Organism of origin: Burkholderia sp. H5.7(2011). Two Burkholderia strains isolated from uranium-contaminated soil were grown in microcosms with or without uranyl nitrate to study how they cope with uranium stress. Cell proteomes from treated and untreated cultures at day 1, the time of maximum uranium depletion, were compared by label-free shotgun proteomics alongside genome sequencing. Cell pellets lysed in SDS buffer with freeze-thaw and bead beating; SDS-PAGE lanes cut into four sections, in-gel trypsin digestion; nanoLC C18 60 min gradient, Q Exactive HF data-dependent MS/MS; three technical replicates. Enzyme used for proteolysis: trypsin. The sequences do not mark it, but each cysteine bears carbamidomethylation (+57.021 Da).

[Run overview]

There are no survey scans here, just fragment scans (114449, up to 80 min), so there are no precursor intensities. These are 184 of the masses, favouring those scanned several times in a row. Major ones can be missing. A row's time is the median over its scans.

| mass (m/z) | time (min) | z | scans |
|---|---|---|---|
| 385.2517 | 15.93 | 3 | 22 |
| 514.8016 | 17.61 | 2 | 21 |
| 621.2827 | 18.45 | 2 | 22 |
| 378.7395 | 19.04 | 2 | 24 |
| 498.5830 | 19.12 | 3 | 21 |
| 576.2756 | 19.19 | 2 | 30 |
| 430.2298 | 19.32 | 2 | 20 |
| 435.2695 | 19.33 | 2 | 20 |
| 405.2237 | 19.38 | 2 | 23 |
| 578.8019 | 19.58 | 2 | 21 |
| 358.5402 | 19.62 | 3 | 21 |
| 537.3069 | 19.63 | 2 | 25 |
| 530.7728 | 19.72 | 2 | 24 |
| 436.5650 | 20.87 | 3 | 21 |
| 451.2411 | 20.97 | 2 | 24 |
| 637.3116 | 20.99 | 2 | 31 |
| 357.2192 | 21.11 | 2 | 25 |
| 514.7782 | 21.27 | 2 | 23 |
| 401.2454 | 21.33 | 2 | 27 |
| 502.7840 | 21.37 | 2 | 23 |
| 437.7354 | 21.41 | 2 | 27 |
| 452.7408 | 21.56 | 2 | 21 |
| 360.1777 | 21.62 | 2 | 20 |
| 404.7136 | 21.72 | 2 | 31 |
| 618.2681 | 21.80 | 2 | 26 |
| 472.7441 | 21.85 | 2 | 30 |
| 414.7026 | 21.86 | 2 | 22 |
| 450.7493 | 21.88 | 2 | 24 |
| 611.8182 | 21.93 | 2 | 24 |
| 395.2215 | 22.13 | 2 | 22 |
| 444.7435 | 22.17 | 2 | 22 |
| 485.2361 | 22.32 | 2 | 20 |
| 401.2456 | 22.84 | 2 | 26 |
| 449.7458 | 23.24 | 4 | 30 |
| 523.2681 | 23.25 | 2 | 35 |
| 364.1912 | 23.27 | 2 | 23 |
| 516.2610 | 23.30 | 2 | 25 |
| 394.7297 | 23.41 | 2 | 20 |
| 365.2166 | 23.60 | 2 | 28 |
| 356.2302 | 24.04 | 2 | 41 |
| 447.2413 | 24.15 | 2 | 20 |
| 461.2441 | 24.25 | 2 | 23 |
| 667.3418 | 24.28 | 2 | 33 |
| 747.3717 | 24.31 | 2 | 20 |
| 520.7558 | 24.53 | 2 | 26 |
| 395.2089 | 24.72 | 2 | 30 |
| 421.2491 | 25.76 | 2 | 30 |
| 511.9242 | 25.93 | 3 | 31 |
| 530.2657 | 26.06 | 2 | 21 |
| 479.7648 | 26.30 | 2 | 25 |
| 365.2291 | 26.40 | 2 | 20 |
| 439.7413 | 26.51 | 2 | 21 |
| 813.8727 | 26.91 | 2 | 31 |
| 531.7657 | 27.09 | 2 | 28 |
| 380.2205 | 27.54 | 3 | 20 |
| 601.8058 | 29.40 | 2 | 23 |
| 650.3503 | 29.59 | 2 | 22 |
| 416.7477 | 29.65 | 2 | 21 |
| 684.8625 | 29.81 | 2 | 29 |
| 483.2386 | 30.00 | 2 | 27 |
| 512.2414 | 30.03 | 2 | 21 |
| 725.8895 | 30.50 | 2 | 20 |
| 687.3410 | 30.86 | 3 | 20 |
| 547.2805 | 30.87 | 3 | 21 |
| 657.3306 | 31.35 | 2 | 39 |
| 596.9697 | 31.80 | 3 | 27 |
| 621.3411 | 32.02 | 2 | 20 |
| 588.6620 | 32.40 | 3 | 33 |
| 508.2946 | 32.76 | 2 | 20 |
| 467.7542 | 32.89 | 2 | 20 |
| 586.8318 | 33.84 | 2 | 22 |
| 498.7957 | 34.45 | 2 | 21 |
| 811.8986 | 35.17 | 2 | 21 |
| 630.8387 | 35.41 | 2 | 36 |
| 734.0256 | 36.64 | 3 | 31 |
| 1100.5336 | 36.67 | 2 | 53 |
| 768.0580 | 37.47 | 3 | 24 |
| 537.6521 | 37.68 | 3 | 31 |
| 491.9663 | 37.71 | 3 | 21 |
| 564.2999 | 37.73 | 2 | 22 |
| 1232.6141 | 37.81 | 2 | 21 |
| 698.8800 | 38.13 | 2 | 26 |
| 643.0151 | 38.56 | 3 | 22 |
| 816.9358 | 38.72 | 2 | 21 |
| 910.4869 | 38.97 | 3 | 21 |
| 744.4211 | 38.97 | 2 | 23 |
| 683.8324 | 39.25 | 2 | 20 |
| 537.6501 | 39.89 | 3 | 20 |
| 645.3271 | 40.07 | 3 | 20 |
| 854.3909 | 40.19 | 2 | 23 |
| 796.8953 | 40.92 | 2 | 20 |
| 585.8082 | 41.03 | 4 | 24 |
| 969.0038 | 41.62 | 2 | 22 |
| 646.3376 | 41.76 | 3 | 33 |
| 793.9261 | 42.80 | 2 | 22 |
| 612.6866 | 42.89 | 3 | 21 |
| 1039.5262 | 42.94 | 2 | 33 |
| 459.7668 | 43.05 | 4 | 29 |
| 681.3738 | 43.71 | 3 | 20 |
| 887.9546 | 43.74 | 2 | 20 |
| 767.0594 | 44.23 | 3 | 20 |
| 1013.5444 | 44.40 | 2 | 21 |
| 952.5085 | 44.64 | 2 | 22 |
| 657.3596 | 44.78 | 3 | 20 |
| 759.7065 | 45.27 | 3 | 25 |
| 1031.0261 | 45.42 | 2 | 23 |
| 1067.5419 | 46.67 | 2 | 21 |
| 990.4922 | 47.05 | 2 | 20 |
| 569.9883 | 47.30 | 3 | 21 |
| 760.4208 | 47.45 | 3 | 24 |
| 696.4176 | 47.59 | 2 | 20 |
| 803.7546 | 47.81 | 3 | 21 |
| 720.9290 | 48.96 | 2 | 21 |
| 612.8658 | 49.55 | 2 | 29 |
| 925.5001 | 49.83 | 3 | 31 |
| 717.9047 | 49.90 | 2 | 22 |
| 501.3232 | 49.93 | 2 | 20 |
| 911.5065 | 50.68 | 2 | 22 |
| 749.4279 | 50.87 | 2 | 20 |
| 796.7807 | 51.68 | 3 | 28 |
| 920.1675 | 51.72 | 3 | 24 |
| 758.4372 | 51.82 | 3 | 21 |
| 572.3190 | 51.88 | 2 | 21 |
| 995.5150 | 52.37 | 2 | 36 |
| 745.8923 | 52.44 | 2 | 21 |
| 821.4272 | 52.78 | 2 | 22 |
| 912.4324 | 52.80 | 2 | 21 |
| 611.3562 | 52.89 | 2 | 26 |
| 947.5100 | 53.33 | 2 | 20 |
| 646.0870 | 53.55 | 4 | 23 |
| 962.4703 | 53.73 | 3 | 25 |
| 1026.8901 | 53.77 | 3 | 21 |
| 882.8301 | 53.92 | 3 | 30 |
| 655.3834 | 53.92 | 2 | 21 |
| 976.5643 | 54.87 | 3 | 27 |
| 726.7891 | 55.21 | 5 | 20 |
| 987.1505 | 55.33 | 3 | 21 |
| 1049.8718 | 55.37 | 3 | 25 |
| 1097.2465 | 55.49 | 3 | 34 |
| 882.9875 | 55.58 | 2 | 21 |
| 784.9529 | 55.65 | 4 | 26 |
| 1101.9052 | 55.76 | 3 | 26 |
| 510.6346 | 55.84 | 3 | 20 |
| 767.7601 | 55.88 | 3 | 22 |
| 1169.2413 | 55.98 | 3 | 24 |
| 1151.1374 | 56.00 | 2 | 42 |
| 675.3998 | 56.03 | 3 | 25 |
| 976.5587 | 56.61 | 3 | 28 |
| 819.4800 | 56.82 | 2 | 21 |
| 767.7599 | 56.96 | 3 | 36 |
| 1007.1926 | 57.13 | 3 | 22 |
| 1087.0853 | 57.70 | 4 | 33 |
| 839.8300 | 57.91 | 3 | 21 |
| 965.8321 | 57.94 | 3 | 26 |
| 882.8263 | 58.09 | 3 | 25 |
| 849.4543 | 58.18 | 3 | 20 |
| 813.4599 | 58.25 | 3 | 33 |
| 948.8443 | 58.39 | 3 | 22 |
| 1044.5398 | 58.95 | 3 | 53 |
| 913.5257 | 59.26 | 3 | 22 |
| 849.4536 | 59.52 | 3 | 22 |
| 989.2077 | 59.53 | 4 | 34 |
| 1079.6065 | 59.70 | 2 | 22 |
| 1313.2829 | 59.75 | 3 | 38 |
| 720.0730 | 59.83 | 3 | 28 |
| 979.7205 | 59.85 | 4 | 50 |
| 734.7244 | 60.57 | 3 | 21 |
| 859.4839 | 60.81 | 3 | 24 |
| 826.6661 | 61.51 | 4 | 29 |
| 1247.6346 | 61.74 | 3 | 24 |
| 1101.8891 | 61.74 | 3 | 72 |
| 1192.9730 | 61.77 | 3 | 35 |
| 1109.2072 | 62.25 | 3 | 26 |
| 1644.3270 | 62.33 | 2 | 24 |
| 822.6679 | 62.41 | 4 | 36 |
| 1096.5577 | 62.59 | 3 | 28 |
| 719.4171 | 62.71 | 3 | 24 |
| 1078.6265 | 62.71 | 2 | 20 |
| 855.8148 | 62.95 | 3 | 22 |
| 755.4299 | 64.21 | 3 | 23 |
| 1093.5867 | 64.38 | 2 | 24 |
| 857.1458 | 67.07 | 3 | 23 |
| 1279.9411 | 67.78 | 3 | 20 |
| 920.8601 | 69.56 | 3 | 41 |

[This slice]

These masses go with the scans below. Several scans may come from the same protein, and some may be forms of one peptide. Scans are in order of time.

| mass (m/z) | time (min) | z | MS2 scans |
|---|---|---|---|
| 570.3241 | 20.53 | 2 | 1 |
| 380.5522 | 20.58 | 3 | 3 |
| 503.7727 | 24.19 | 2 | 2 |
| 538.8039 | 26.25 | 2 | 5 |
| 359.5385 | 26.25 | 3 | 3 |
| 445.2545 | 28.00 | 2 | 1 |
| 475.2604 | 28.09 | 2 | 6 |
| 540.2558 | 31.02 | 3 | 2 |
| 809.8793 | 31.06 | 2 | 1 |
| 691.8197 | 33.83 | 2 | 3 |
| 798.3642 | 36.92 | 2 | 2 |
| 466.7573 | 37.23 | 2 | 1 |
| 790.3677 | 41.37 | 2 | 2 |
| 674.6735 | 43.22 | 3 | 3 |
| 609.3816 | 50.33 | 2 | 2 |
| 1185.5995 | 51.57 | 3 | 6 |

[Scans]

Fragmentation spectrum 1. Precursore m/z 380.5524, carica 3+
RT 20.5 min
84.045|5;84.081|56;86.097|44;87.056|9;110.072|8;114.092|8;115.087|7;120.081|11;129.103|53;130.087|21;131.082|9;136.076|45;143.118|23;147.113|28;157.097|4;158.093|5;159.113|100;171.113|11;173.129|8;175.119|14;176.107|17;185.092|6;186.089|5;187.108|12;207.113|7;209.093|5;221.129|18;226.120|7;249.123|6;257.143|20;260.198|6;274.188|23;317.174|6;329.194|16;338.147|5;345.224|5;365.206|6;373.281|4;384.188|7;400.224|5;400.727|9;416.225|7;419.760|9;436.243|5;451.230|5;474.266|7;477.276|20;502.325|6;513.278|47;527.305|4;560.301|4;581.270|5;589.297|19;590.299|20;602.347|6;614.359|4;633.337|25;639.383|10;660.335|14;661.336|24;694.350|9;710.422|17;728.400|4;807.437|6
Possible identities:
1. SVDKAHELIK [99%]
Source protein: Transaldolase (tal, A0AAU8UHZ5, Burkholderia ubonensis)
Marked peaks: 84.045 -> immonium E-H2O, 84.081 -> immonium K-NH3, 86.097 -> immonium L/I, 110.072 -> immonium H, 129.103 -> y1-H2O, 130.087 -> y1-NH3, 147.113 -> y1, 159.113 -> a2, 187.108 -> b2, 260.198 -> y2, 338.147 -> int AHE, 373.281 -> y3, 384.188 -> b7^2+, 419.760 -> y7^2+, 451.230 -> int AHEL, 477.276 -> y8^2+, 502.325 -> y4, 639.383 -> y5, 710.422 -> y6

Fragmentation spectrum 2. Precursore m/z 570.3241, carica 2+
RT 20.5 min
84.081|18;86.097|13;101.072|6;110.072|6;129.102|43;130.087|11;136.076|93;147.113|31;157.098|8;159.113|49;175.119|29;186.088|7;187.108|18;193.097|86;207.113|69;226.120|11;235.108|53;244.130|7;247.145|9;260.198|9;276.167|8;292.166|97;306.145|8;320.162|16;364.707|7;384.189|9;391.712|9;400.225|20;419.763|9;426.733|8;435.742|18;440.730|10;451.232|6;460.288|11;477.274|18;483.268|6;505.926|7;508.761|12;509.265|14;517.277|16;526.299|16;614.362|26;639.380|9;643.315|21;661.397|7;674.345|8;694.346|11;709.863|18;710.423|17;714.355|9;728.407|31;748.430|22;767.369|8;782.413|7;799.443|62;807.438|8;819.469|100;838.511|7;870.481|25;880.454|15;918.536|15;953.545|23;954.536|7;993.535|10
Same neutral mass as scan 1, at another charge and at about the same time. Shared peaks include that scan's b2, b7^2+, y1, y2, y5, y6, y7^2+ and y8^2+.
Possible identities:
1. SVDKAHELIK [99%]
Source protein: Transaldolase (tal, A0AAU8UHZ5, Burkholderia ubonensis)
Marked peaks: 84.081 -> immonium K-NH3, 86.097 -> immonium L/I, 110.072 -> immonium H, 129.102 -> y1-H2O, 130.087 -> y1-NH3, 147.113 -> y1, 159.113 -> a2, 187.108 -> b2, 260.198 -> y2, 384.189 -> b7^2+, 419.763 -> y7^2+, 440.730 -> b8^2+, 477.274 -> y8^2+, 639.380 -> y5, 710.423 -> y6, 767.369 -> b7, 838.511 -> y7, 880.454 -> b8, 953.545 -> y8, 993.535 -> b9

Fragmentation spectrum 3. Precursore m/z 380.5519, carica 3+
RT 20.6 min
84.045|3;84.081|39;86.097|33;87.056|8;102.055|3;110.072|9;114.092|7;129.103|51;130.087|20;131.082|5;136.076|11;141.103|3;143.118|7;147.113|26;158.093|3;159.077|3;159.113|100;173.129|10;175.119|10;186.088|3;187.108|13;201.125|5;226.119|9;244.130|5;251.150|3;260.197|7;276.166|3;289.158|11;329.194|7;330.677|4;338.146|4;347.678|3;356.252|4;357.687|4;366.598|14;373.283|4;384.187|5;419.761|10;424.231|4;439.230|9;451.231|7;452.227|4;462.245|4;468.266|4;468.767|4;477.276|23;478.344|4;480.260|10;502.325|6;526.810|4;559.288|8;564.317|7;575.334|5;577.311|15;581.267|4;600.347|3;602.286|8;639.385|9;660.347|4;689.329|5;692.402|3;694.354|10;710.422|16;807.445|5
Same neutral mass as scan 2, in a different charge state and at about the same time. The peaks in common include that scan's b2, b7^2+, y1, y2, y5, y6, y7^2+ and y8^2+.
Possible identities:
1. SVDKAHELIK [99%]
Source protein: Transaldolase (tal, A0AAU8UHZ5, Burkholderia ubonensis)
Marked peaks: 84.045 -> immonium E-H2O, 84.081 -> immonium K-NH3, 86.097 -> immonium L/I, 102.055 -> immonium E, 110.072 -> immonium H, 129.103 -> y1-H2O, 130.087 -> y1-NH3, 147.113 -> y1, 159.113 -> a2, 187.108 -> b2, 244.130 -> int DK, 260.197 -> y2, 338.146 -> int AHE, 356.252 -> y3-NH3, 373.283 -> y3, 384.187 -> b7^2+, 419.761 -> y7^2+, 451.231 -> int AHEL, 452.227 -> int DKAH, 468.266 -> y8-H2O^2+, 468.767 -> y8-NH3^2+, 477.276 -> y8^2+, 502.325 -> y4, 526.810 -> y9^2+, 639.385 -> y5, 710.422 -> y6

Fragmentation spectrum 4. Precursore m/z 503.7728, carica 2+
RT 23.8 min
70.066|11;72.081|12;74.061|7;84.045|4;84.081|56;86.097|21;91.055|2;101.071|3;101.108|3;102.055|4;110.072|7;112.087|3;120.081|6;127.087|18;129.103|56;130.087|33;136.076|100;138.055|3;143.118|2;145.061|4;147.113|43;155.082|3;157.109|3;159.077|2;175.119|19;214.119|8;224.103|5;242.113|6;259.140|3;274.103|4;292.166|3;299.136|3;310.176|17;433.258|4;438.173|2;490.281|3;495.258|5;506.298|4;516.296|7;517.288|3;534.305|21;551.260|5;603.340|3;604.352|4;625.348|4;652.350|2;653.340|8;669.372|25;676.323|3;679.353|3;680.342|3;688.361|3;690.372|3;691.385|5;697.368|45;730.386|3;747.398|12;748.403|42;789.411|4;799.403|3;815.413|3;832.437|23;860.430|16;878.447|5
Possible identities:
1. RIYTYYK [99%]
Source protein: Transaldolase (tal, A0AAU8UHZ5, Burkholderia ubonensis)
Marked peaks: 74.061 -> immonium T, 84.081 -> immonium K-NH3, 86.097 -> immonium L/I, 101.108 -> immonium K, 112.087 -> immonium R-NH3, 129.103 -> y1-H2O, 130.087 -> y1-NH3, 136.076 -> immonium Y, 147.113 -> y1, 259.140 -> b4-NH3^2+, 292.166 -> y2-H2O, 310.176 -> y2, 433.258 -> b3, 495.258 -> p-NH3^2+, 516.296 -> b4-H2O, 534.305 -> b4, 669.372 -> a5, 679.353 -> b5-H2O, 680.342 -> b5-NH3, 697.368 -> b5, 832.437 -> a6, 860.430 -> b6

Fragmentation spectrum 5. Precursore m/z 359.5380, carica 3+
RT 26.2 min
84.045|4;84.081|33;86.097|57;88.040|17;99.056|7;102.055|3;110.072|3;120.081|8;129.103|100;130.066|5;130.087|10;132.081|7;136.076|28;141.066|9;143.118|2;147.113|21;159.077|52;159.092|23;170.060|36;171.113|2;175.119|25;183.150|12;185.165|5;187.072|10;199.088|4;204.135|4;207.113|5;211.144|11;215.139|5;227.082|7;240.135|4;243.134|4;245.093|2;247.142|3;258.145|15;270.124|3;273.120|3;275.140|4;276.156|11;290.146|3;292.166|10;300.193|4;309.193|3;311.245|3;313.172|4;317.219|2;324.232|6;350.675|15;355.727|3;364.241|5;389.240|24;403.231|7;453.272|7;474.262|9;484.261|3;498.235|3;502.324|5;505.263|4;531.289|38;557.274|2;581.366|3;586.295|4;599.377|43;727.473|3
Possible identities:
1. DAYKPILEK [99%]
Source protein: Transaldolase (tal, A0AAU8UHZ5, Burkholderia ubonensis)
Marked peaks: 84.045 -> immonium E-H2O, 84.081 -> immonium K-NH3, 86.097 -> immonium L/I, 88.040 -> a1, 102.055 -> immonium E, 129.103 -> y1-H2O, 130.087 -> y1-NH3, 136.076 -> immonium Y, 147.113 -> y1, 159.077 -> a2, 183.150 -> int PI-CO, 187.072 -> b2, 211.144 -> int PI, 215.139 -> int LE-CO, 243.134 -> int LE, 258.145 -> y2-H2O, 276.156 -> y2, 292.166 -> int YK, 300.193 -> y5^2+, 355.727 -> y6-NH3^2+, 364.241 -> y6^2+, 389.240 -> y3, 453.272 -> int PILE, 502.324 -> y4, 557.274 -> b5-H2O, 581.366 -> y5-H2O, 599.377 -> y5, 727.473 -> y6

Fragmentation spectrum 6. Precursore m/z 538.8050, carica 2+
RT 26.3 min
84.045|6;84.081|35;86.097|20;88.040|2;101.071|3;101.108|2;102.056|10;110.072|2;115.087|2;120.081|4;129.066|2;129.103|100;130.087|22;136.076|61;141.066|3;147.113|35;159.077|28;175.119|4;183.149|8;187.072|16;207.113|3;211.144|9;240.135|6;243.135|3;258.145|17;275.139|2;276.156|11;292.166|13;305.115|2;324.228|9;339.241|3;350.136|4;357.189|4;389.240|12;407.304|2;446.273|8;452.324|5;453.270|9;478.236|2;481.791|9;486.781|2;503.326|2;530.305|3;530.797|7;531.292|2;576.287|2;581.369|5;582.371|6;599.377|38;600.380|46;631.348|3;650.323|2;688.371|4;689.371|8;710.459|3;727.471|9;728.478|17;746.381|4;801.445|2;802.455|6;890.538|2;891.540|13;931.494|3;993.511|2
The same neutral mass as scan 5, in a different charge state and at about the same time. Shared peaks include scan 5's b2, y1, y2, y3, y5 and y6.
Possible identities:
1. DAYKPILEK [99%]
Source protein: Transaldolase (tal, A0AAU8UHZ5, Burkholderia ubonensis)
Marked peaks: 84.045 -> immonium E-H2O, 84.081 -> immonium K-NH3, 86.097 -> immonium L/I, 88.040 -> a1, 101.108 -> immonium K, 102.056 -> immonium E, 129.103 -> y1-H2O, 130.087 -> y1-NH3, 136.076 -> immonium Y, 147.113 -> y1, 159.077 -> a2, 183.149 -> int PI-CO, 187.072 -> b2, 211.144 -> int PI, 243.135 -> int LE, 258.145 -> y2-H2O, 276.156 -> y2, 292.166 -> int YK, 324.228 -> int PIL, 339.241 -> int KPI, 350.136 -> b3, 389.240 -> y3, 452.324 -> int KPIL, 453.270 -> int PILE, 478.236 -> b4, 581.369 -> y5-H2O, 599.377 -> y5, 688.371 -> b6, 727.471 -> y6, 801.445 -> b7, 890.538 -> y7

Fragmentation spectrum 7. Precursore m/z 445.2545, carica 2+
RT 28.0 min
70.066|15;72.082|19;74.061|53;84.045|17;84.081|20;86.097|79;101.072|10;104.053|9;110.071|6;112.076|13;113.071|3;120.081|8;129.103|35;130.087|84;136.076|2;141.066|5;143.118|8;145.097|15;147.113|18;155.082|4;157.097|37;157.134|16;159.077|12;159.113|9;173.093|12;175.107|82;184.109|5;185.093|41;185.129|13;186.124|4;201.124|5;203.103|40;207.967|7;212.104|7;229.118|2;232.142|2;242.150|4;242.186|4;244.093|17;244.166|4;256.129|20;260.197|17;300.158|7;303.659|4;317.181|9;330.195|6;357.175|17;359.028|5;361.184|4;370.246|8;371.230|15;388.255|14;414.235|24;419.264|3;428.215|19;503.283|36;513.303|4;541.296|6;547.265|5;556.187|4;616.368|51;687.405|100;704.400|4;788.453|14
Possible identities:
1. TTALDQLK [99%]
Source protein: Transaldolase (tal, A0AAU8UHZ5, Burkholderia ubonensis)
Marked peaks: 74.061 -> a1, 84.045 -> immonium Q-NH3, 84.081 -> immonium K-NH3, 86.097 -> immonium L/I, 101.072 -> immonium Q, 129.103 -> y1-H2O, 130.087 -> y1-NH3, 145.097 -> int TA-CO, 147.113 -> y1, 155.082 -> int TA-H2O, 157.134 -> int AL-CO, 173.093 -> int TA, 175.107 -> a2, 185.093 -> b2-H2O, 185.129 -> int AL, 201.124 -> int LD-CO, 203.103 -> b2, 229.118 -> int LD, 242.150 -> int QL, 242.186 -> y2-H2O, 244.093 -> int DQ, 256.129 -> b3-H2O, 260.197 -> y2, 300.158 -> int ALD, 357.175 -> int LDQ, 370.246 -> y3-H2O, 371.230 -> y3-NH3, 388.255 -> y3, 428.215 -> int ALDQ, 503.283 -> y4, 616.368 -> y5, 687.405 -> y6, 788.453 -> y7

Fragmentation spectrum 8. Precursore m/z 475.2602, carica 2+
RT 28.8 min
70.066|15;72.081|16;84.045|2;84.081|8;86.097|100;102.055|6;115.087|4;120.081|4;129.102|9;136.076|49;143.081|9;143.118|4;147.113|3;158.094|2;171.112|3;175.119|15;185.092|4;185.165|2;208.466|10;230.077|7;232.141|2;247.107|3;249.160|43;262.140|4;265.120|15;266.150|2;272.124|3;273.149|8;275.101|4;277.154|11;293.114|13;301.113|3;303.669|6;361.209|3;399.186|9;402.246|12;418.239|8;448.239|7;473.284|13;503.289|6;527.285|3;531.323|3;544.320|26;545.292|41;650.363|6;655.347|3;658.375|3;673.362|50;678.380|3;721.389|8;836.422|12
Possible identities:
1. LYEAAGIGR [99%]
Source protein: Transaldolase (tal, A0AAU8UHZ5, Burkholderia ubonensis)
Marked peaks: 84.045 -> immonium E-H2O, 86.097 -> immonium L/I, 102.055 -> immonium E, 115.087 -> int AA-CO, 136.076 -> immonium Y, 143.081 -> int AA, 143.118 -> int GI-CO, 158.094 -> y1-NH3, 171.112 -> int GI, 175.119 -> y1, 232.141 -> y2, 249.160 -> a2, 272.124 -> int EAA, 277.154 -> b2, 402.246 -> y4, 473.284 -> y5, 544.320 -> y6, 655.347 -> y7-H2O, 673.362 -> y7, 836.422 -> y8
Likely also present: EYIPSVDK, 2+, precursor 475.74. Ions: 147.113 -> y1, 262.140 -> y2, 293.114 -> b2, 361.209 -> y3, 448.239 -> y4, 545.292 -> y5, 658.375 -> y6

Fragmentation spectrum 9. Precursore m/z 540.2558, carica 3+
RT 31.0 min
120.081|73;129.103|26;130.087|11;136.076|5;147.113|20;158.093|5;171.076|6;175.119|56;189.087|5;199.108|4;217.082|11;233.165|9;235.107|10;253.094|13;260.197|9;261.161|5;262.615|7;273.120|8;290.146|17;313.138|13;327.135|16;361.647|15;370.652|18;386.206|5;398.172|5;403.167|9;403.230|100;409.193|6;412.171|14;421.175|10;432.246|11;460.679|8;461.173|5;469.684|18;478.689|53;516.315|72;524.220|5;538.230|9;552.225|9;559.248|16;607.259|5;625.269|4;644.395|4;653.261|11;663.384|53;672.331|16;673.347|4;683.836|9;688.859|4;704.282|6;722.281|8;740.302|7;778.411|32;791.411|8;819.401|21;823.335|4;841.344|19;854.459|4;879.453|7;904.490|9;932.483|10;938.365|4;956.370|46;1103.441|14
Possible identities:
1. DHRN(deam)ESTDFIIDR [99%]
Source protein: Transaldolase (tal, A0AAU8UHZ5, Burkholderia ubonensis)
Marked peaks: 120.081 -> immonium F, 158.093 -> y1-NH3, 171.076 -> int ST-H2O, 175.119 -> y1, 189.087 -> int ST, 217.082 -> int ES, 233.165 -> int FI-CO, 253.094 -> b2, 261.161 -> int FI, 262.615 -> b4^2+, 273.120 -> y2-NH3, 290.146 -> y2, 327.135 -> b5^2+, 361.647 -> b6-H2O^2+, 370.652 -> b6^2+, 386.206 -> y3-NH3, 403.230 -> y3, 409.193 -> b3, 412.171 -> b7-H2O^2+, 421.175 -> b7^2+, 469.684 -> b8-H2O^2+, 478.689 -> b8^2+, 516.315 -> y4, 524.220 -> b4, 552.225 -> b9^2+, 625.269 -> a5, 653.261 -> b5, 663.384 -> y5, 683.836 -> y11^2+, 722.281 -> b6-H2O, 740.302 -> b6, 778.411 -> y6, 823.335 -> b7-H2O, 841.344 -> b7, 879.453 -> y7, 938.365 -> b8-H2O, 956.370 -> b8, 1103.441 -> b9

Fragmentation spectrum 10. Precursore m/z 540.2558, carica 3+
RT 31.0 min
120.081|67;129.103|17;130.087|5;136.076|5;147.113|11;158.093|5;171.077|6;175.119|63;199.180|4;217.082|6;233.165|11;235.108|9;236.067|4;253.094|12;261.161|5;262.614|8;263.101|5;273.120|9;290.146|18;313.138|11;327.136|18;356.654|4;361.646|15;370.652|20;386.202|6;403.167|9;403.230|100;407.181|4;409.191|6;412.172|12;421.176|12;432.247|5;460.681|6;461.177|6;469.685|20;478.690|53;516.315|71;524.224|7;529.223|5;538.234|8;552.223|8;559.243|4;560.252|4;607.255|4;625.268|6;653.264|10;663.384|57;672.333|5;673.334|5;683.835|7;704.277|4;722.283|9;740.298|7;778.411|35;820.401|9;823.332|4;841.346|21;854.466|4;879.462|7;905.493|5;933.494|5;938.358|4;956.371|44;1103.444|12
Same precursor as scan 9 and at about the same time. Shared peaks include that scan's y1, y2, y3, y4, y5, y6, y7 and y11^2+.
Possible identities:
1. DHRN(deam)ESTDFIIDR [99%]
Source protein: Transaldolase (tal, A0AAU8UHZ5, Burkholderia ubonensis)
Marked peaks: 120.081 -> immonium F, 158.093 -> y1-NH3, 175.119 -> y1, 217.082 -> int ES, 233.165 -> int FI-CO, 235.108 -> int DF-CO, 253.094 -> b2, 261.161 -> int FI, 262.614 -> b4^2+, 263.101 -> int DF, 273.120 -> y2-NH3, 290.146 -> y2, 327.136 -> b5^2+, 361.646 -> b6-H2O^2+, 370.652 -> b6^2+, 386.202 -> y3-NH3, 403.230 -> y3, 409.191 -> b3, 412.172 -> b7-H2O^2+, 421.176 -> b7^2+, 469.685 -> b8-H2O^2+, 478.690 -> b8^2+, 516.315 -> y4, 524.224 -> b4, 552.223 -> b9^2+, 625.268 -> a5, 653.264 -> b5, 663.384 -> y5, 683.835 -> y11^2+, 722.283 -> b6-H2O, 740.298 -> b6, 778.411 -> y6, 823.332 -> b7-H2O, 841.346 -> b7, 879.462 -> y7, 938.358 -> b8-H2O, 956.371 -> b8, 1103.444 -> b9

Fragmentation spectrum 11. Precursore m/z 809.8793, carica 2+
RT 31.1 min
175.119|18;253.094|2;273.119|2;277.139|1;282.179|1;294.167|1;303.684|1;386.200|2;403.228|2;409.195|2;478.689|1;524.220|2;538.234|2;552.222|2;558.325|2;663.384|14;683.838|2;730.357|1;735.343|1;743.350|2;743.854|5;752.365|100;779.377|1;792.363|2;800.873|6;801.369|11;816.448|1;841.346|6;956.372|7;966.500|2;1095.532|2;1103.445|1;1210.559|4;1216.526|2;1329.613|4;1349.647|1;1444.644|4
Same neutral mass as scan 9, at another charge and at about the same time. The peaks in common include scan 9's b8, b8^2+, b9, b9^2+, y1, y3, y5 and y11^2+.
Possible identities:
1. DHRN(deam)ESTDFIIDR [99%]
Source protein: Transaldolase (tal, A0AAU8UHZ5, Burkholderia ubonensis)
Marked peaks: 175.119 -> y1, 253.094 -> b2, 273.119 -> y2-NH3, 294.167 -> int HR, 386.200 -> y3-NH3, 403.228 -> y3, 409.195 -> b3, 478.689 -> b8^2+, 524.220 -> b4, 538.234 -> int HRN(deam)E, 552.222 -> b9^2+, 663.384 -> y5, 683.838 -> y11^2+, 743.350 -> y12-H2O^2+, 743.854 -> y12-NH3^2+, 752.365 -> y12^2+, 800.873 -> p-H2O^2+, 801.369 -> p-NH3^2+, 841.346 -> b7, 956.372 -> b8, 966.500 -> y8, 1095.532 -> y9, 1103.445 -> b9, 1210.559 -> y10, 1216.526 -> b10, 1329.613 -> b11, 1349.647 -> y11-NH3, 1444.644 -> b12

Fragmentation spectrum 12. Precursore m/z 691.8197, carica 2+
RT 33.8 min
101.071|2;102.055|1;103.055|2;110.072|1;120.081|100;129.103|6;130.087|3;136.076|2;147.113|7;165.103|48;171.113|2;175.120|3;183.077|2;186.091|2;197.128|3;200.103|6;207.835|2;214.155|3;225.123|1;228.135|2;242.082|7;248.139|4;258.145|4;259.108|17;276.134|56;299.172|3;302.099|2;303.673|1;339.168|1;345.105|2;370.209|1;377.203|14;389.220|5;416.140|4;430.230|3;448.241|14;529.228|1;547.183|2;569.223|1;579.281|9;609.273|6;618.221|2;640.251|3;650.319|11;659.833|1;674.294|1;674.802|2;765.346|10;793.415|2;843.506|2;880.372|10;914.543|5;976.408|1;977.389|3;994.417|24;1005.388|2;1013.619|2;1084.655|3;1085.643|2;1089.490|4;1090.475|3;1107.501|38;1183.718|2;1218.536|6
Possible identities:
1. FQLNDDAMATEK [99%]
Source protein: Transaldolase (tal, A0AAU8UHZ5, Burkholderia ubonensis)
Marked peaks: 101.071 -> immonium Q, 102.055 -> immonium E, 120.081 -> immonium F, 129.103 -> y1-H2O, 130.087 -> y1-NH3, 147.113 -> y1, 228.135 -> int LN, 248.139 -> a2, 258.145 -> y2-H2O, 259.108 -> b2-NH3, 276.134 -> b2, 302.099 -> int DDA, 345.105 -> int NDD, 377.203 -> y3, 389.220 -> b3, 416.140 -> int NDDA, 430.230 -> y4-H2O, 448.241 -> y4, 579.281 -> y5, 609.273 -> y11-H2O^2+, 650.319 -> y6, 765.346 -> y7, 880.372 -> y8, 976.408 -> y9-H2O, 977.389 -> y9-NH3, 994.417 -> y9, 1089.490 -> y10-H2O, 1090.475 -> y10-NH3, 1107.501 -> y10, 1218.536 -> y11-NH3

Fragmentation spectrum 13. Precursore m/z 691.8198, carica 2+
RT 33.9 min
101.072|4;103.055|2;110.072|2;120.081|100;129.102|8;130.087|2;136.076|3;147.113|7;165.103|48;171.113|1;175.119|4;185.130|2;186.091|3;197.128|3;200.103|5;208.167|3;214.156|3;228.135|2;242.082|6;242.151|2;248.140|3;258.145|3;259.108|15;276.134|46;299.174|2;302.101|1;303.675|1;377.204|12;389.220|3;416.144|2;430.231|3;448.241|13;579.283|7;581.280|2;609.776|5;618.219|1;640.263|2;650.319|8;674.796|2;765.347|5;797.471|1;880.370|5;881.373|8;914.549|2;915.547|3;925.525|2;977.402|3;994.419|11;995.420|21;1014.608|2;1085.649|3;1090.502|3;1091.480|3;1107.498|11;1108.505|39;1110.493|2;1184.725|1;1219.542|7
The same precursor as scan 12 and at about the same time. Recurring here: scan 12's y1, y3, y4, y5, y6, y7, y8 and y9.
Possible identities:
1. FQLNDDAMATEK [99%]
Source protein: Transaldolase (tal, A0AAU8UHZ5, Burkholderia ubonensis)
Marked peaks: 101.072 -> immonium Q, 120.081 -> immonium F, 129.102 -> y1-H2O, 130.087 -> y1-NH3, 147.113 -> y1, 214.156 -> int QL-CO, 228.135 -> int LN, 242.151 -> int QL, 248.140 -> a2, 258.145 -> y2-H2O, 259.108 -> b2-NH3, 276.134 -> b2, 302.101 -> int DDA, 377.204 -> y3, 389.220 -> b3, 416.144 -> int NDDA, 430.231 -> y4-H2O, 448.241 -> y4, 579.283 -> y5, 609.776 -> y11-NH3^2+, 650.319 -> y6, 765.347 -> y7, 880.370 -> y8, 994.419 -> y9

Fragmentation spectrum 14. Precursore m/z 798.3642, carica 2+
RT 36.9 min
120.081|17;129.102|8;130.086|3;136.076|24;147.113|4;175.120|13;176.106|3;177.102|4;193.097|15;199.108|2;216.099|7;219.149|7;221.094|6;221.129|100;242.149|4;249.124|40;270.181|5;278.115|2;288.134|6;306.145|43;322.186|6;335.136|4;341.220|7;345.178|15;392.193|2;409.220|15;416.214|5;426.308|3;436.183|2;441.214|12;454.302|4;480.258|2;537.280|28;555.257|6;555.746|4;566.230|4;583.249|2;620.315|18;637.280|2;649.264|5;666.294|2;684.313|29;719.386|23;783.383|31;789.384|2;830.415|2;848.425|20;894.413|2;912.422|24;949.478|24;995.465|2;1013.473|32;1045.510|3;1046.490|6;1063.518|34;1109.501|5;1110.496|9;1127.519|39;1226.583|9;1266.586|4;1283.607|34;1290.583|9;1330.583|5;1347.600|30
Possible identities:
1. TFGYNTEVM(ox)GASFR [99%]
Source protein: a variant or close relative of Transaldolase (tal, A0AAU8UHZ5, Burkholderia ubonensis)
Marked peaks: 120.081 -> immonium F, 136.076 -> immonium Y, 175.120 -> y1, 193.097 -> int GY-CO, 216.099 -> int NT, 221.094 -> int GY, 221.129 -> a2, 249.124 -> b2, 278.115 -> int YN, 288.134 -> b3-H2O, 306.145 -> b3, 322.186 -> y2, 335.136 -> int GYN, 392.193 -> y7^2+, 409.220 -> y3, 436.183 -> int GYNT, 480.258 -> y4, 537.280 -> y5, 555.257 -> y10-H2O^2+, 555.746 -> y10-NH3^2+, 566.230 -> b5-NH3, 583.249 -> b5, 620.315 -> y6-CH4SO, 637.280 -> y11-NH3^2+, 666.294 -> b6-H2O, 684.313 -> y6, 719.386 -> y7-CH4SO, 783.383 -> y7, 848.425 -> y8-CH4SO, 894.413 -> b8-H2O, 912.422 -> b8, 949.478 -> y9-CH4SO, 995.465 -> y9-H2O, 1013.473 -> y9, 1063.518 -> y10-CH4SO, 1109.501 -> y10-H2O, 1110.496 -> y10-NH3, 1127.519 -> y10, 1226.583 -> y11-CH4SO, 1283.607 -> y12-CH4SO, 1290.583 -> y11, 1330.583 -> y12-NH3, 1347.600 -> y12

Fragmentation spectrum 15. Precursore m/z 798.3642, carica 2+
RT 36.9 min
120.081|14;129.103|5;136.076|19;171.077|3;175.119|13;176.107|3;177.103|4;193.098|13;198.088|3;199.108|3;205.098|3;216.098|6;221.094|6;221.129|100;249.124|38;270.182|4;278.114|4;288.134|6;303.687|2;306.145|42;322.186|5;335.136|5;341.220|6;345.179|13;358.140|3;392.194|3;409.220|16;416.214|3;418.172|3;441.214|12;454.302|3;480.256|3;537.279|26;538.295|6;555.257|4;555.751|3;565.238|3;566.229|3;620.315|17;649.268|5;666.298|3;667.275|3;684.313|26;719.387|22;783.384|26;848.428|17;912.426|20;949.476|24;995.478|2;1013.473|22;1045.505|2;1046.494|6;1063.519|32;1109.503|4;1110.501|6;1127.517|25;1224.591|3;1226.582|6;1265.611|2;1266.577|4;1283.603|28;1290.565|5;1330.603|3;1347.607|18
Same precursor as scan 14 and at about the same time. Recurring here: scan 14's y4, y5, y6, y7, y7^2+, y9, y10 and y12.
Possible identities:
1. TFGYNTEVM(ox)GASFR [99%]
Source protein: a variant or close relative of Transaldolase (tal, A0AAU8UHZ5, Burkholderia ubonensis)
Marked peaks: 120.081 -> immonium F, 136.076 -> immonium Y, 175.119 -> y1, 177.103 -> int FG-CO, 193.098 -> int GY-CO, 198.088 -> int NT-H2O, 205.098 -> int FG, 216.098 -> int NT, 221.094 -> int GY, 221.129 -> a2, 249.124 -> b2, 278.114 -> int YN, 288.134 -> b3-H2O, 306.145 -> b3, 322.186 -> y2, 335.136 -> int GYN, 392.194 -> y7^2+, 409.220 -> y3, 480.256 -> y4, 537.279 -> y5, 555.257 -> y10-H2O^2+, 555.751 -> y10-NH3^2+, 565.238 -> b5-H2O, 566.229 -> b5-NH3, 620.315 -> y6-CH4SO, 667.275 -> b6-NH3, 684.313 -> y6, 719.387 -> y7-CH4SO, 783.384 -> y7, 848.428 -> y8-CH4SO, 949.476 -> y9-CH4SO, 1013.473 -> y9, 1063.519 -> y10-CH4SO, 1109.503 -> y10-H2O, 1127.517 -> y10, 1226.582 -> y11-CH4SO, 1283.603 -> y12-CH4SO, 1347.607 -> y12

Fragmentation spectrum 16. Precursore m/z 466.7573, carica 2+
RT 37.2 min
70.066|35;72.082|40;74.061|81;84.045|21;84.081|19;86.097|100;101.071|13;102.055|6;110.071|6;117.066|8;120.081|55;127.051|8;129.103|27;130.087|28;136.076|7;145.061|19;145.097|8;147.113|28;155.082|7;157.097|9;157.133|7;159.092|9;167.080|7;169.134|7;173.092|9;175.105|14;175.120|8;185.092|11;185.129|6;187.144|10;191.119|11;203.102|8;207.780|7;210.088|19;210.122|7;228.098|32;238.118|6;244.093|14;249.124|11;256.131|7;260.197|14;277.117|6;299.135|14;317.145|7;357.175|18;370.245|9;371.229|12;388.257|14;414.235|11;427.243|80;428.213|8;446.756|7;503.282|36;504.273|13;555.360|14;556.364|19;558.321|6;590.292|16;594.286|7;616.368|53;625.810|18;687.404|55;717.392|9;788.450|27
Relative to scan 7, the neutral mass is about 43.01 Da heavier. Recurring here: scan 7's y1, y2, y3, y4, y5, y6 and y7.
Possible identities:
1. (carb)-TTALDQLK [90%]
Source protein: Transaldolase (tal, A0AAU8UHZ5, Burkholderia ubonensis)
Marked peaks: 74.061 -> immonium T, 84.045 -> immonium Q-NH3, 84.081 -> immonium K-NH3, 86.097 -> immonium L/I, 101.071 -> immonium Q, 117.066 -> a1, 129.103 -> y1-H2O, 130.087 -> y1-NH3, 145.061 -> b1, 147.113 -> y1, 228.098 -> b2-H2O, 260.197 -> y2, 299.135 -> b3-H2O, 317.145 -> b3, 357.175 -> int LDQ, 370.245 -> y3-H2O, 371.229 -> y3-NH3, 388.257 -> y3, 428.213 -> int ALDQ, 503.282 -> y4, 616.368 -> y5, 687.404 -> y6, 788.450 -> y7

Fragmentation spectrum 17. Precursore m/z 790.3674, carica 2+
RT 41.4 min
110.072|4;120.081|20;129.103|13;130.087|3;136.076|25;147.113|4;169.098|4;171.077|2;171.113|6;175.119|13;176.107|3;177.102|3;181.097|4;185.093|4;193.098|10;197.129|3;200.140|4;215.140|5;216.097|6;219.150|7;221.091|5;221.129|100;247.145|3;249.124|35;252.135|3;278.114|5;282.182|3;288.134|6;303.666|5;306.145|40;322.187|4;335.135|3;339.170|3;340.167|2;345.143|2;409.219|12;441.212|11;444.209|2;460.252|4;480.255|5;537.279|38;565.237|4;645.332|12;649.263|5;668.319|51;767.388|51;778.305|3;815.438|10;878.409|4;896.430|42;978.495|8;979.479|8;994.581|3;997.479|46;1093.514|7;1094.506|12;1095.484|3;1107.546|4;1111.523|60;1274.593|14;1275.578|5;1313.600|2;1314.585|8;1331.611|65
Compared with scan 14, the neutral mass is about 15.99 Da lighter. The peaks in common include that scan's b2, b3, y1, y2, y3, y4 and y5. Moved by the same mass: scan 14's y6 to 668.319, y7 to 767.388, y9 to 997.479, y10 to 1111.523, y11 to 1274.593.
Possible identities:
1. TFGYNTEVMGASFR [99%]
Source protein: a variant or close relative of Transaldolase (tal, A0AAU8UHZ5, Burkholderia ubonensis)
Marked peaks: 120.081 -> immonium F, 136.076 -> immonium Y, 175.119 -> y1, 193.098 -> int GY-CO, 216.097 -> int NT, 221.091 -> int GY, 221.129 -> a2, 249.124 -> b2, 278.114 -> int YN, 288.134 -> b3-H2O, 306.145 -> b3, 322.187 -> y2, 335.135 -> int GYN, 345.143 -> int NTE, 409.219 -> y3, 444.209 -> int NTEV, 480.255 -> y4, 537.279 -> y5, 565.237 -> b5-H2O, 668.319 -> y6, 767.388 -> y7, 896.430 -> y8, 997.479 -> y9, 1093.514 -> y10-H2O, 1111.523 -> y10, 1274.593 -> y11, 1313.600 -> y12-H2O, 1314.585 -> y12-NH3, 1331.611 -> y12

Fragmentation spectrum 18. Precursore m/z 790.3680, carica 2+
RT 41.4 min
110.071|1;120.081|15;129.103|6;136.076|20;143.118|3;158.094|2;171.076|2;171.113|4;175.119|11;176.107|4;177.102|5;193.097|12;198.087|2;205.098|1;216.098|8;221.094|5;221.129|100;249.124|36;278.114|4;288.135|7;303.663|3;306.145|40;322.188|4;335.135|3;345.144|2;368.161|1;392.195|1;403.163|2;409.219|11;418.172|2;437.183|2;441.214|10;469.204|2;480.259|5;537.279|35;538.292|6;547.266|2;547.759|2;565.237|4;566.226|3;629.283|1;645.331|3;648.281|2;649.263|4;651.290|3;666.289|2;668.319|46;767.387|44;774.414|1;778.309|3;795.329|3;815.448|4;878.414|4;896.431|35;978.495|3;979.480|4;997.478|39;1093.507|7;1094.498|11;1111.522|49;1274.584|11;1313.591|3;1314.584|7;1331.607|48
The same precursor as scan 17 and at about the same time. Recurring here: scan 17's y5, y6, y7, y8, y9, y10, y11 and y12.
Possible identities:
1. TFGYNTEVMGASFR [99%]
Source protein: a variant or close relative of Transaldolase (tal, A0AAU8UHZ5, Burkholderia ubonensis)
Marked peaks: 120.081 -> immonium F, 136.076 -> immonium Y, 158.094 -> y1-NH3, 175.119 -> y1, 177.102 -> int FG-CO, 193.097 -> int GY-CO, 198.087 -> int NT-H2O, 205.098 -> int FG, 216.098 -> int NT, 221.094 -> int GY, 221.129 -> a2, 249.124 -> b2, 278.114 -> int YN, 288.135 -> b3-H2O, 306.145 -> b3, 322.188 -> y2, 335.135 -> int GYN, 368.161 -> int FGY, 392.195 -> y3-NH3, 409.219 -> y3, 441.214 -> a4, 469.204 -> b4, 480.259 -> y4, 537.279 -> y5, 565.237 -> b5-H2O, 566.226 -> b5-NH3, 629.283 -> y11-NH3^2+, 651.290 -> y6-NH3, 666.289 -> b6-H2O, 668.319 -> y6, 767.387 -> y7, 795.329 -> b7-H2O, 878.414 -> y8-H2O, 896.431 -> y8, 997.478 -> y9, 1093.507 -> y10-H2O, 1094.498 -> y10-NH3, 1111.522 -> y10, 1274.584 -> y11, 1313.591 -> y12-H2O, 1314.584 -> y12-NH3, 1331.607 -> y12

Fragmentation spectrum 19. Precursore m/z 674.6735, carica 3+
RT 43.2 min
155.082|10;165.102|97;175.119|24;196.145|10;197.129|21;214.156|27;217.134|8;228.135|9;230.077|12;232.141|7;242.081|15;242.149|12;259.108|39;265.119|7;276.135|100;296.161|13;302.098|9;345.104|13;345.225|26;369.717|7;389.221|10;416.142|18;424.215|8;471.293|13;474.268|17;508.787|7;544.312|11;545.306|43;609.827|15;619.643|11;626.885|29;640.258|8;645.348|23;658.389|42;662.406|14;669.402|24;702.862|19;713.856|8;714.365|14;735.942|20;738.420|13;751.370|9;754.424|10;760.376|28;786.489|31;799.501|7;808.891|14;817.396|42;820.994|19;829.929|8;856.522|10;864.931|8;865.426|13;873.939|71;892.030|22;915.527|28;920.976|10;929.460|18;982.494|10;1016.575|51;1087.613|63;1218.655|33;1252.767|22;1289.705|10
Against scan 13, this peptide measures about 639.37 Da heavier. Recurring here: that scan's b2 and b3. Shifted by that mass: scan 13's y1 to 786.489 (y7 here), y3 to 1016.575 (y9 here), y4 to 1087.613 (y10 here), y5 to 1218.655 (y11 here).
Possible identities:
1. FQLNDDAMATEKLAEGIR [99%]
Source protein: Transaldolase (tal, A0AAU8UHZ5, Burkholderia ubonensis)
Marked peaks: 175.119 -> y1, 214.156 -> int QL-CO, 228.135 -> int LN, 230.077 -> int ND, 242.149 -> int QL, 259.108 -> b2-NH3, 276.135 -> b2, 302.098 -> int DDA, 345.104 -> int NDD, 345.225 -> y3, 389.221 -> b3, 416.142 -> int NDDA, 474.268 -> y4, 508.787 -> y9^2+, 544.312 -> y10^2+, 545.306 -> y5, 609.827 -> y11^2+, 645.348 -> y12^2+, 658.389 -> y6, 702.862 -> y13^2+, 751.370 -> y14-H2O^2+, 760.376 -> y14^2+, 786.489 -> y7, 808.891 -> y15-NH3^2+, 817.396 -> y15^2+, 864.931 -> y16-H2O^2+, 865.426 -> y16-NH3^2+, 873.939 -> y16^2+, 915.527 -> y8, 929.460 -> y17-NH3^2+, 1016.575 -> y9, 1087.613 -> y10, 1218.655 -> y11

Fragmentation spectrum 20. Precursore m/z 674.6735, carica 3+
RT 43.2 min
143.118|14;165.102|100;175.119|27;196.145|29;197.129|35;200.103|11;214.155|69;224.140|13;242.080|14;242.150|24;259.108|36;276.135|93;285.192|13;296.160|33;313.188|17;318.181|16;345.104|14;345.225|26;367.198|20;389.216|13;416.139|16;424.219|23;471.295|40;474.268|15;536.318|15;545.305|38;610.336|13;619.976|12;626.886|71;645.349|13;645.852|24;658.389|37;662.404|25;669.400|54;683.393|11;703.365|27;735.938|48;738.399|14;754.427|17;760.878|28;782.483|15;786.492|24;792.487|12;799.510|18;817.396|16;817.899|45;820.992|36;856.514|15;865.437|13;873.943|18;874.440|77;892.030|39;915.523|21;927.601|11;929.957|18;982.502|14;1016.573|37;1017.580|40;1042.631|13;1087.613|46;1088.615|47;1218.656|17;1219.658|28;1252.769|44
Same precursor as scan 19 and at about the same time. The peaks in common include scan 19's y7, y8, y9, y10, y11, y12^2+, y15^2+ and y16^2+.
Possible identities:
1. FQLNDDAMATEKLAEGIR [99%]
Source protein: Transaldolase (tal, A0AAU8UHZ5, Burkholderia ubonensis)
Marked peaks: 175.119 -> y1, 259.108 -> b2-NH3, 276.135 -> b2, 345.104 -> int NDD, 345.225 -> y3, 389.216 -> b3, 416.139 -> int NDDA, 474.268 -> y4, 545.305 -> y5, 645.349 -> y12^2+, 658.389 -> y6, 786.492 -> y7, 817.396 -> y15^2+, 873.943 -> y16^2+, 915.523 -> y8, 1016.573 -> y9, 1017.580 -> y9 isotope, 1087.613 -> y10, 1088.615 -> y10 isotope, 1218.656 -> y11
Likely also present: QIAAGIFAPLDKSKLPNLK, 3+, precursor 675.40. Ions: 242.150 -> b2, 313.188 -> b3, 471.295 -> y4, 799.510 -> y7, 927.601 -> y8, 1042.631 -> y9, 1252.769 -> y11

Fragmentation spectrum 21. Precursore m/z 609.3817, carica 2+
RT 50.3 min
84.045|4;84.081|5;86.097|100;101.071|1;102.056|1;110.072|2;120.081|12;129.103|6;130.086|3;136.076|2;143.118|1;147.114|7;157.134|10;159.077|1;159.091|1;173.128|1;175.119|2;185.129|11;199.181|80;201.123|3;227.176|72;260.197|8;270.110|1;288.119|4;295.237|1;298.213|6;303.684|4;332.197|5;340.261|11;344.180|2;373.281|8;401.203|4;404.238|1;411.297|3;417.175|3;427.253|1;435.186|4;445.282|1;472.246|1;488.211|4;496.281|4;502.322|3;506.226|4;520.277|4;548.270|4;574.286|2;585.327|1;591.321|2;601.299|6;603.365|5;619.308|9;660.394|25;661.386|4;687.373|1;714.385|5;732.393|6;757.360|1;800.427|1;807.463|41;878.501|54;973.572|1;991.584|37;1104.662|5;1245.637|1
Possible identities:
1. LLIAFGTEILK [99%]
Source protein: Transaldolase (tal, A0AAU8UHZ5, Burkholderia ubonensis)
Marked peaks: 84.045 -> immonium E-H2O, 84.081 -> immonium K-NH3, 86.097 -> immonium L/I, 102.056 -> immonium E, 120.081 -> immonium F, 129.103 -> y1-H2O, 130.086 -> y1-NH3, 147.114 -> y1, 157.134 -> int IA-CO, 159.077 -> int GT, 185.129 -> int IA, 199.181 -> a2, 227.176 -> b2, 260.197 -> y2, 270.110 -> int GTE-H2O, 288.119 -> int GTE, 298.213 -> int LIA, 332.197 -> int IAF, 340.261 -> b3, 344.180 -> int TEI, 373.281 -> y3, 401.203 -> int GTEI, 404.238 -> y7^2+, 411.297 -> b4, 435.186 -> int FGTE, 445.282 -> int LIAF, 502.322 -> y4, 603.365 -> y5, 660.394 -> y6, 807.463 -> y7, 878.501 -> y8, 973.572 -> y9-H2O, 991.584 -> y9, 1104.662 -> y10

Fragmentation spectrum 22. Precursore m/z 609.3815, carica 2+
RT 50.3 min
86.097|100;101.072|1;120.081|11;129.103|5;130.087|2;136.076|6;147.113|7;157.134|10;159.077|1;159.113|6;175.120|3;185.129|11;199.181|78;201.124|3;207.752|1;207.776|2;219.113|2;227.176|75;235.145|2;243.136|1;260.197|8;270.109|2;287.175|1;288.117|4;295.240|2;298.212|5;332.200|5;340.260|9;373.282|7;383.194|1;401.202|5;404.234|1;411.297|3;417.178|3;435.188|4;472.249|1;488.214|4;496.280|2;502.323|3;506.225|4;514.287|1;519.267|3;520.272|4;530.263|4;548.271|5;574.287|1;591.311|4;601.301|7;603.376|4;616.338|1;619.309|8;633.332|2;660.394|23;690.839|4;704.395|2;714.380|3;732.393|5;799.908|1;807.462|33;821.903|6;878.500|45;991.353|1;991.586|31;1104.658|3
Same precursor as scan 21 and at about the same time. Recurring here: that scan's y3, y4, y5, y6, y7, y7^2+, y8 and y9.
Possible identities:
1. LLIAFGTEILK [99%]
Source protein: Transaldolase (tal, A0AAU8UHZ5, Burkholderia ubonensis)
Marked peaks: 86.097 -> immonium L/I, 120.081 -> immonium F, 129.103 -> y1-H2O, 130.087 -> y1-NH3, 147.113 -> y1, 157.134 -> int IA-CO, 159.077 -> int GT, 185.129 -> int IA, 199.181 -> a2, 219.113 -> int AF, 227.176 -> b2, 243.136 -> int EI, 260.197 -> y2, 270.109 -> int GTE-H2O, 288.117 -> int GTE, 298.212 -> int LIA, 332.200 -> int IAF, 340.260 -> b3, 373.282 -> y3, 401.202 -> int GTEI, 404.234 -> y7^2+, 411.297 -> b4, 435.188 -> int FGTE, 502.323 -> y4, 603.376 -> y5, 660.394 -> y6, 807.462 -> y7, 878.500 -> y8, 991.586 -> y9

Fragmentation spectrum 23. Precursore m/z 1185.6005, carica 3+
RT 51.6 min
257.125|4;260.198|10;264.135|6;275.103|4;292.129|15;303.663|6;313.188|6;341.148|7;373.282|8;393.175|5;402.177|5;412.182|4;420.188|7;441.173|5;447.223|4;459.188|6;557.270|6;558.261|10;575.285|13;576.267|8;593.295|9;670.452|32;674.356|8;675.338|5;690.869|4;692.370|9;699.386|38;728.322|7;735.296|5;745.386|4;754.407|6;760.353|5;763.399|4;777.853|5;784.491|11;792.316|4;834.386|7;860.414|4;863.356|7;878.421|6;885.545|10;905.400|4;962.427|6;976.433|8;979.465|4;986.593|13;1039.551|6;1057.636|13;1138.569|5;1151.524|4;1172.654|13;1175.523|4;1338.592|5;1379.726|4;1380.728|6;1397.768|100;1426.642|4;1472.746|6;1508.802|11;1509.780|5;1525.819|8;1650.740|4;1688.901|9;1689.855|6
Possible identities:
1. QYTTVVADTGDFQQLAQYQPQDATTNPSLILK [99%]
Source protein: a variant or close relative of Transaldolase (tal, A0AAU8UHZ5, Burkholderia ubonensis)
Marked peaks: 257.125 -> int QQ, 260.198 -> y2, 264.135 -> a2, 275.103 -> b2-NH3, 292.129 -> b2, 313.188 -> int QLA, 341.148 -> int PQD, 373.282 -> y3, 393.175 -> b3, 412.182 -> int PQDA, 420.188 -> int QYQ, 575.285 -> b5-H2O, 576.267 -> b5-NH3, 593.295 -> b5, 670.452 -> y6, 674.356 -> b6-H2O, 675.338 -> b6-NH3, 690.869 -> y13-NH3^2+, 692.370 -> b6, 699.386 -> y13^2+, 745.386 -> b7-H2O, 754.407 -> y14-H2O^2+, 763.399 -> b7, 784.491 -> y7, 860.414 -> b8-H2O, 878.421 -> b8, 885.545 -> y8, 979.465 -> b9, 986.593 -> y9, 1057.636 -> y10, 1151.524 -> b11, 1172.654 -> y11, 1380.728 -> y13-NH3, 1397.768 -> y13, 1426.642 -> b13, 1472.746 -> y27-H2O^2+, 1508.802 -> y14-NH3, 1525.819 -> y14, 1650.740 -> b15-NH3, 1688.901 -> y15

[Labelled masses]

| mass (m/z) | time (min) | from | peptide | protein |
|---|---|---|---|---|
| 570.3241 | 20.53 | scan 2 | SVDKAHELIK | tal |
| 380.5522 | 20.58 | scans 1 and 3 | SVDKAHELIK | tal |
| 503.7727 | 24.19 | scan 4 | RIYTYYK | tal |
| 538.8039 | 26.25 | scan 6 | DAYKPILEK | tal |
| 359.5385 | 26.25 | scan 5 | DAYKPILEK | tal |
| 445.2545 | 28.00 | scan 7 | TTALDQLK | tal |
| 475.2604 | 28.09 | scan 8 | LYEAAGIGR | tal |
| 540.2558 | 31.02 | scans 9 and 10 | DHRN(deam)ESTDFIIDR | tal |
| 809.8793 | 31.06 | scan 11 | DHRN(deam)ESTDFIIDR | tal |
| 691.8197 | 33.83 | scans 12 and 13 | FQLNDDAMATEK | tal |
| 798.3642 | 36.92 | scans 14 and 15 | TFGYNTEVM(ox)GASFR | a variant or close relative of tal |
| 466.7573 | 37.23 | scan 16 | (carb)-TTALDQLK | tal |
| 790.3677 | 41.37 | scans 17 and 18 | TFGYNTEVMGASFR | a variant or close relative of tal |
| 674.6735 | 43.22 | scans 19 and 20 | FQLNDDAMATEKLAEGIR | tal |
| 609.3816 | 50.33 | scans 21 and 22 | LLIAFGTEILK | tal |
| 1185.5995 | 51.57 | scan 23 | QYTTVVADTGDFQQLAQYQPQDATTNPSLILK | a variant or close relative of tal |

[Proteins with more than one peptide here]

- Scans 1, 2, 3, 4, 5, 6, 7, 8, 9, 10, 11, 12, 13, 14, 15, 16, 17, 18, 19, 20, 21, 22 and 23: 11 peptides of Transaldolase (tal, A0AAU8UHZ5, Burkholderia ubonensis) or of its close relatives.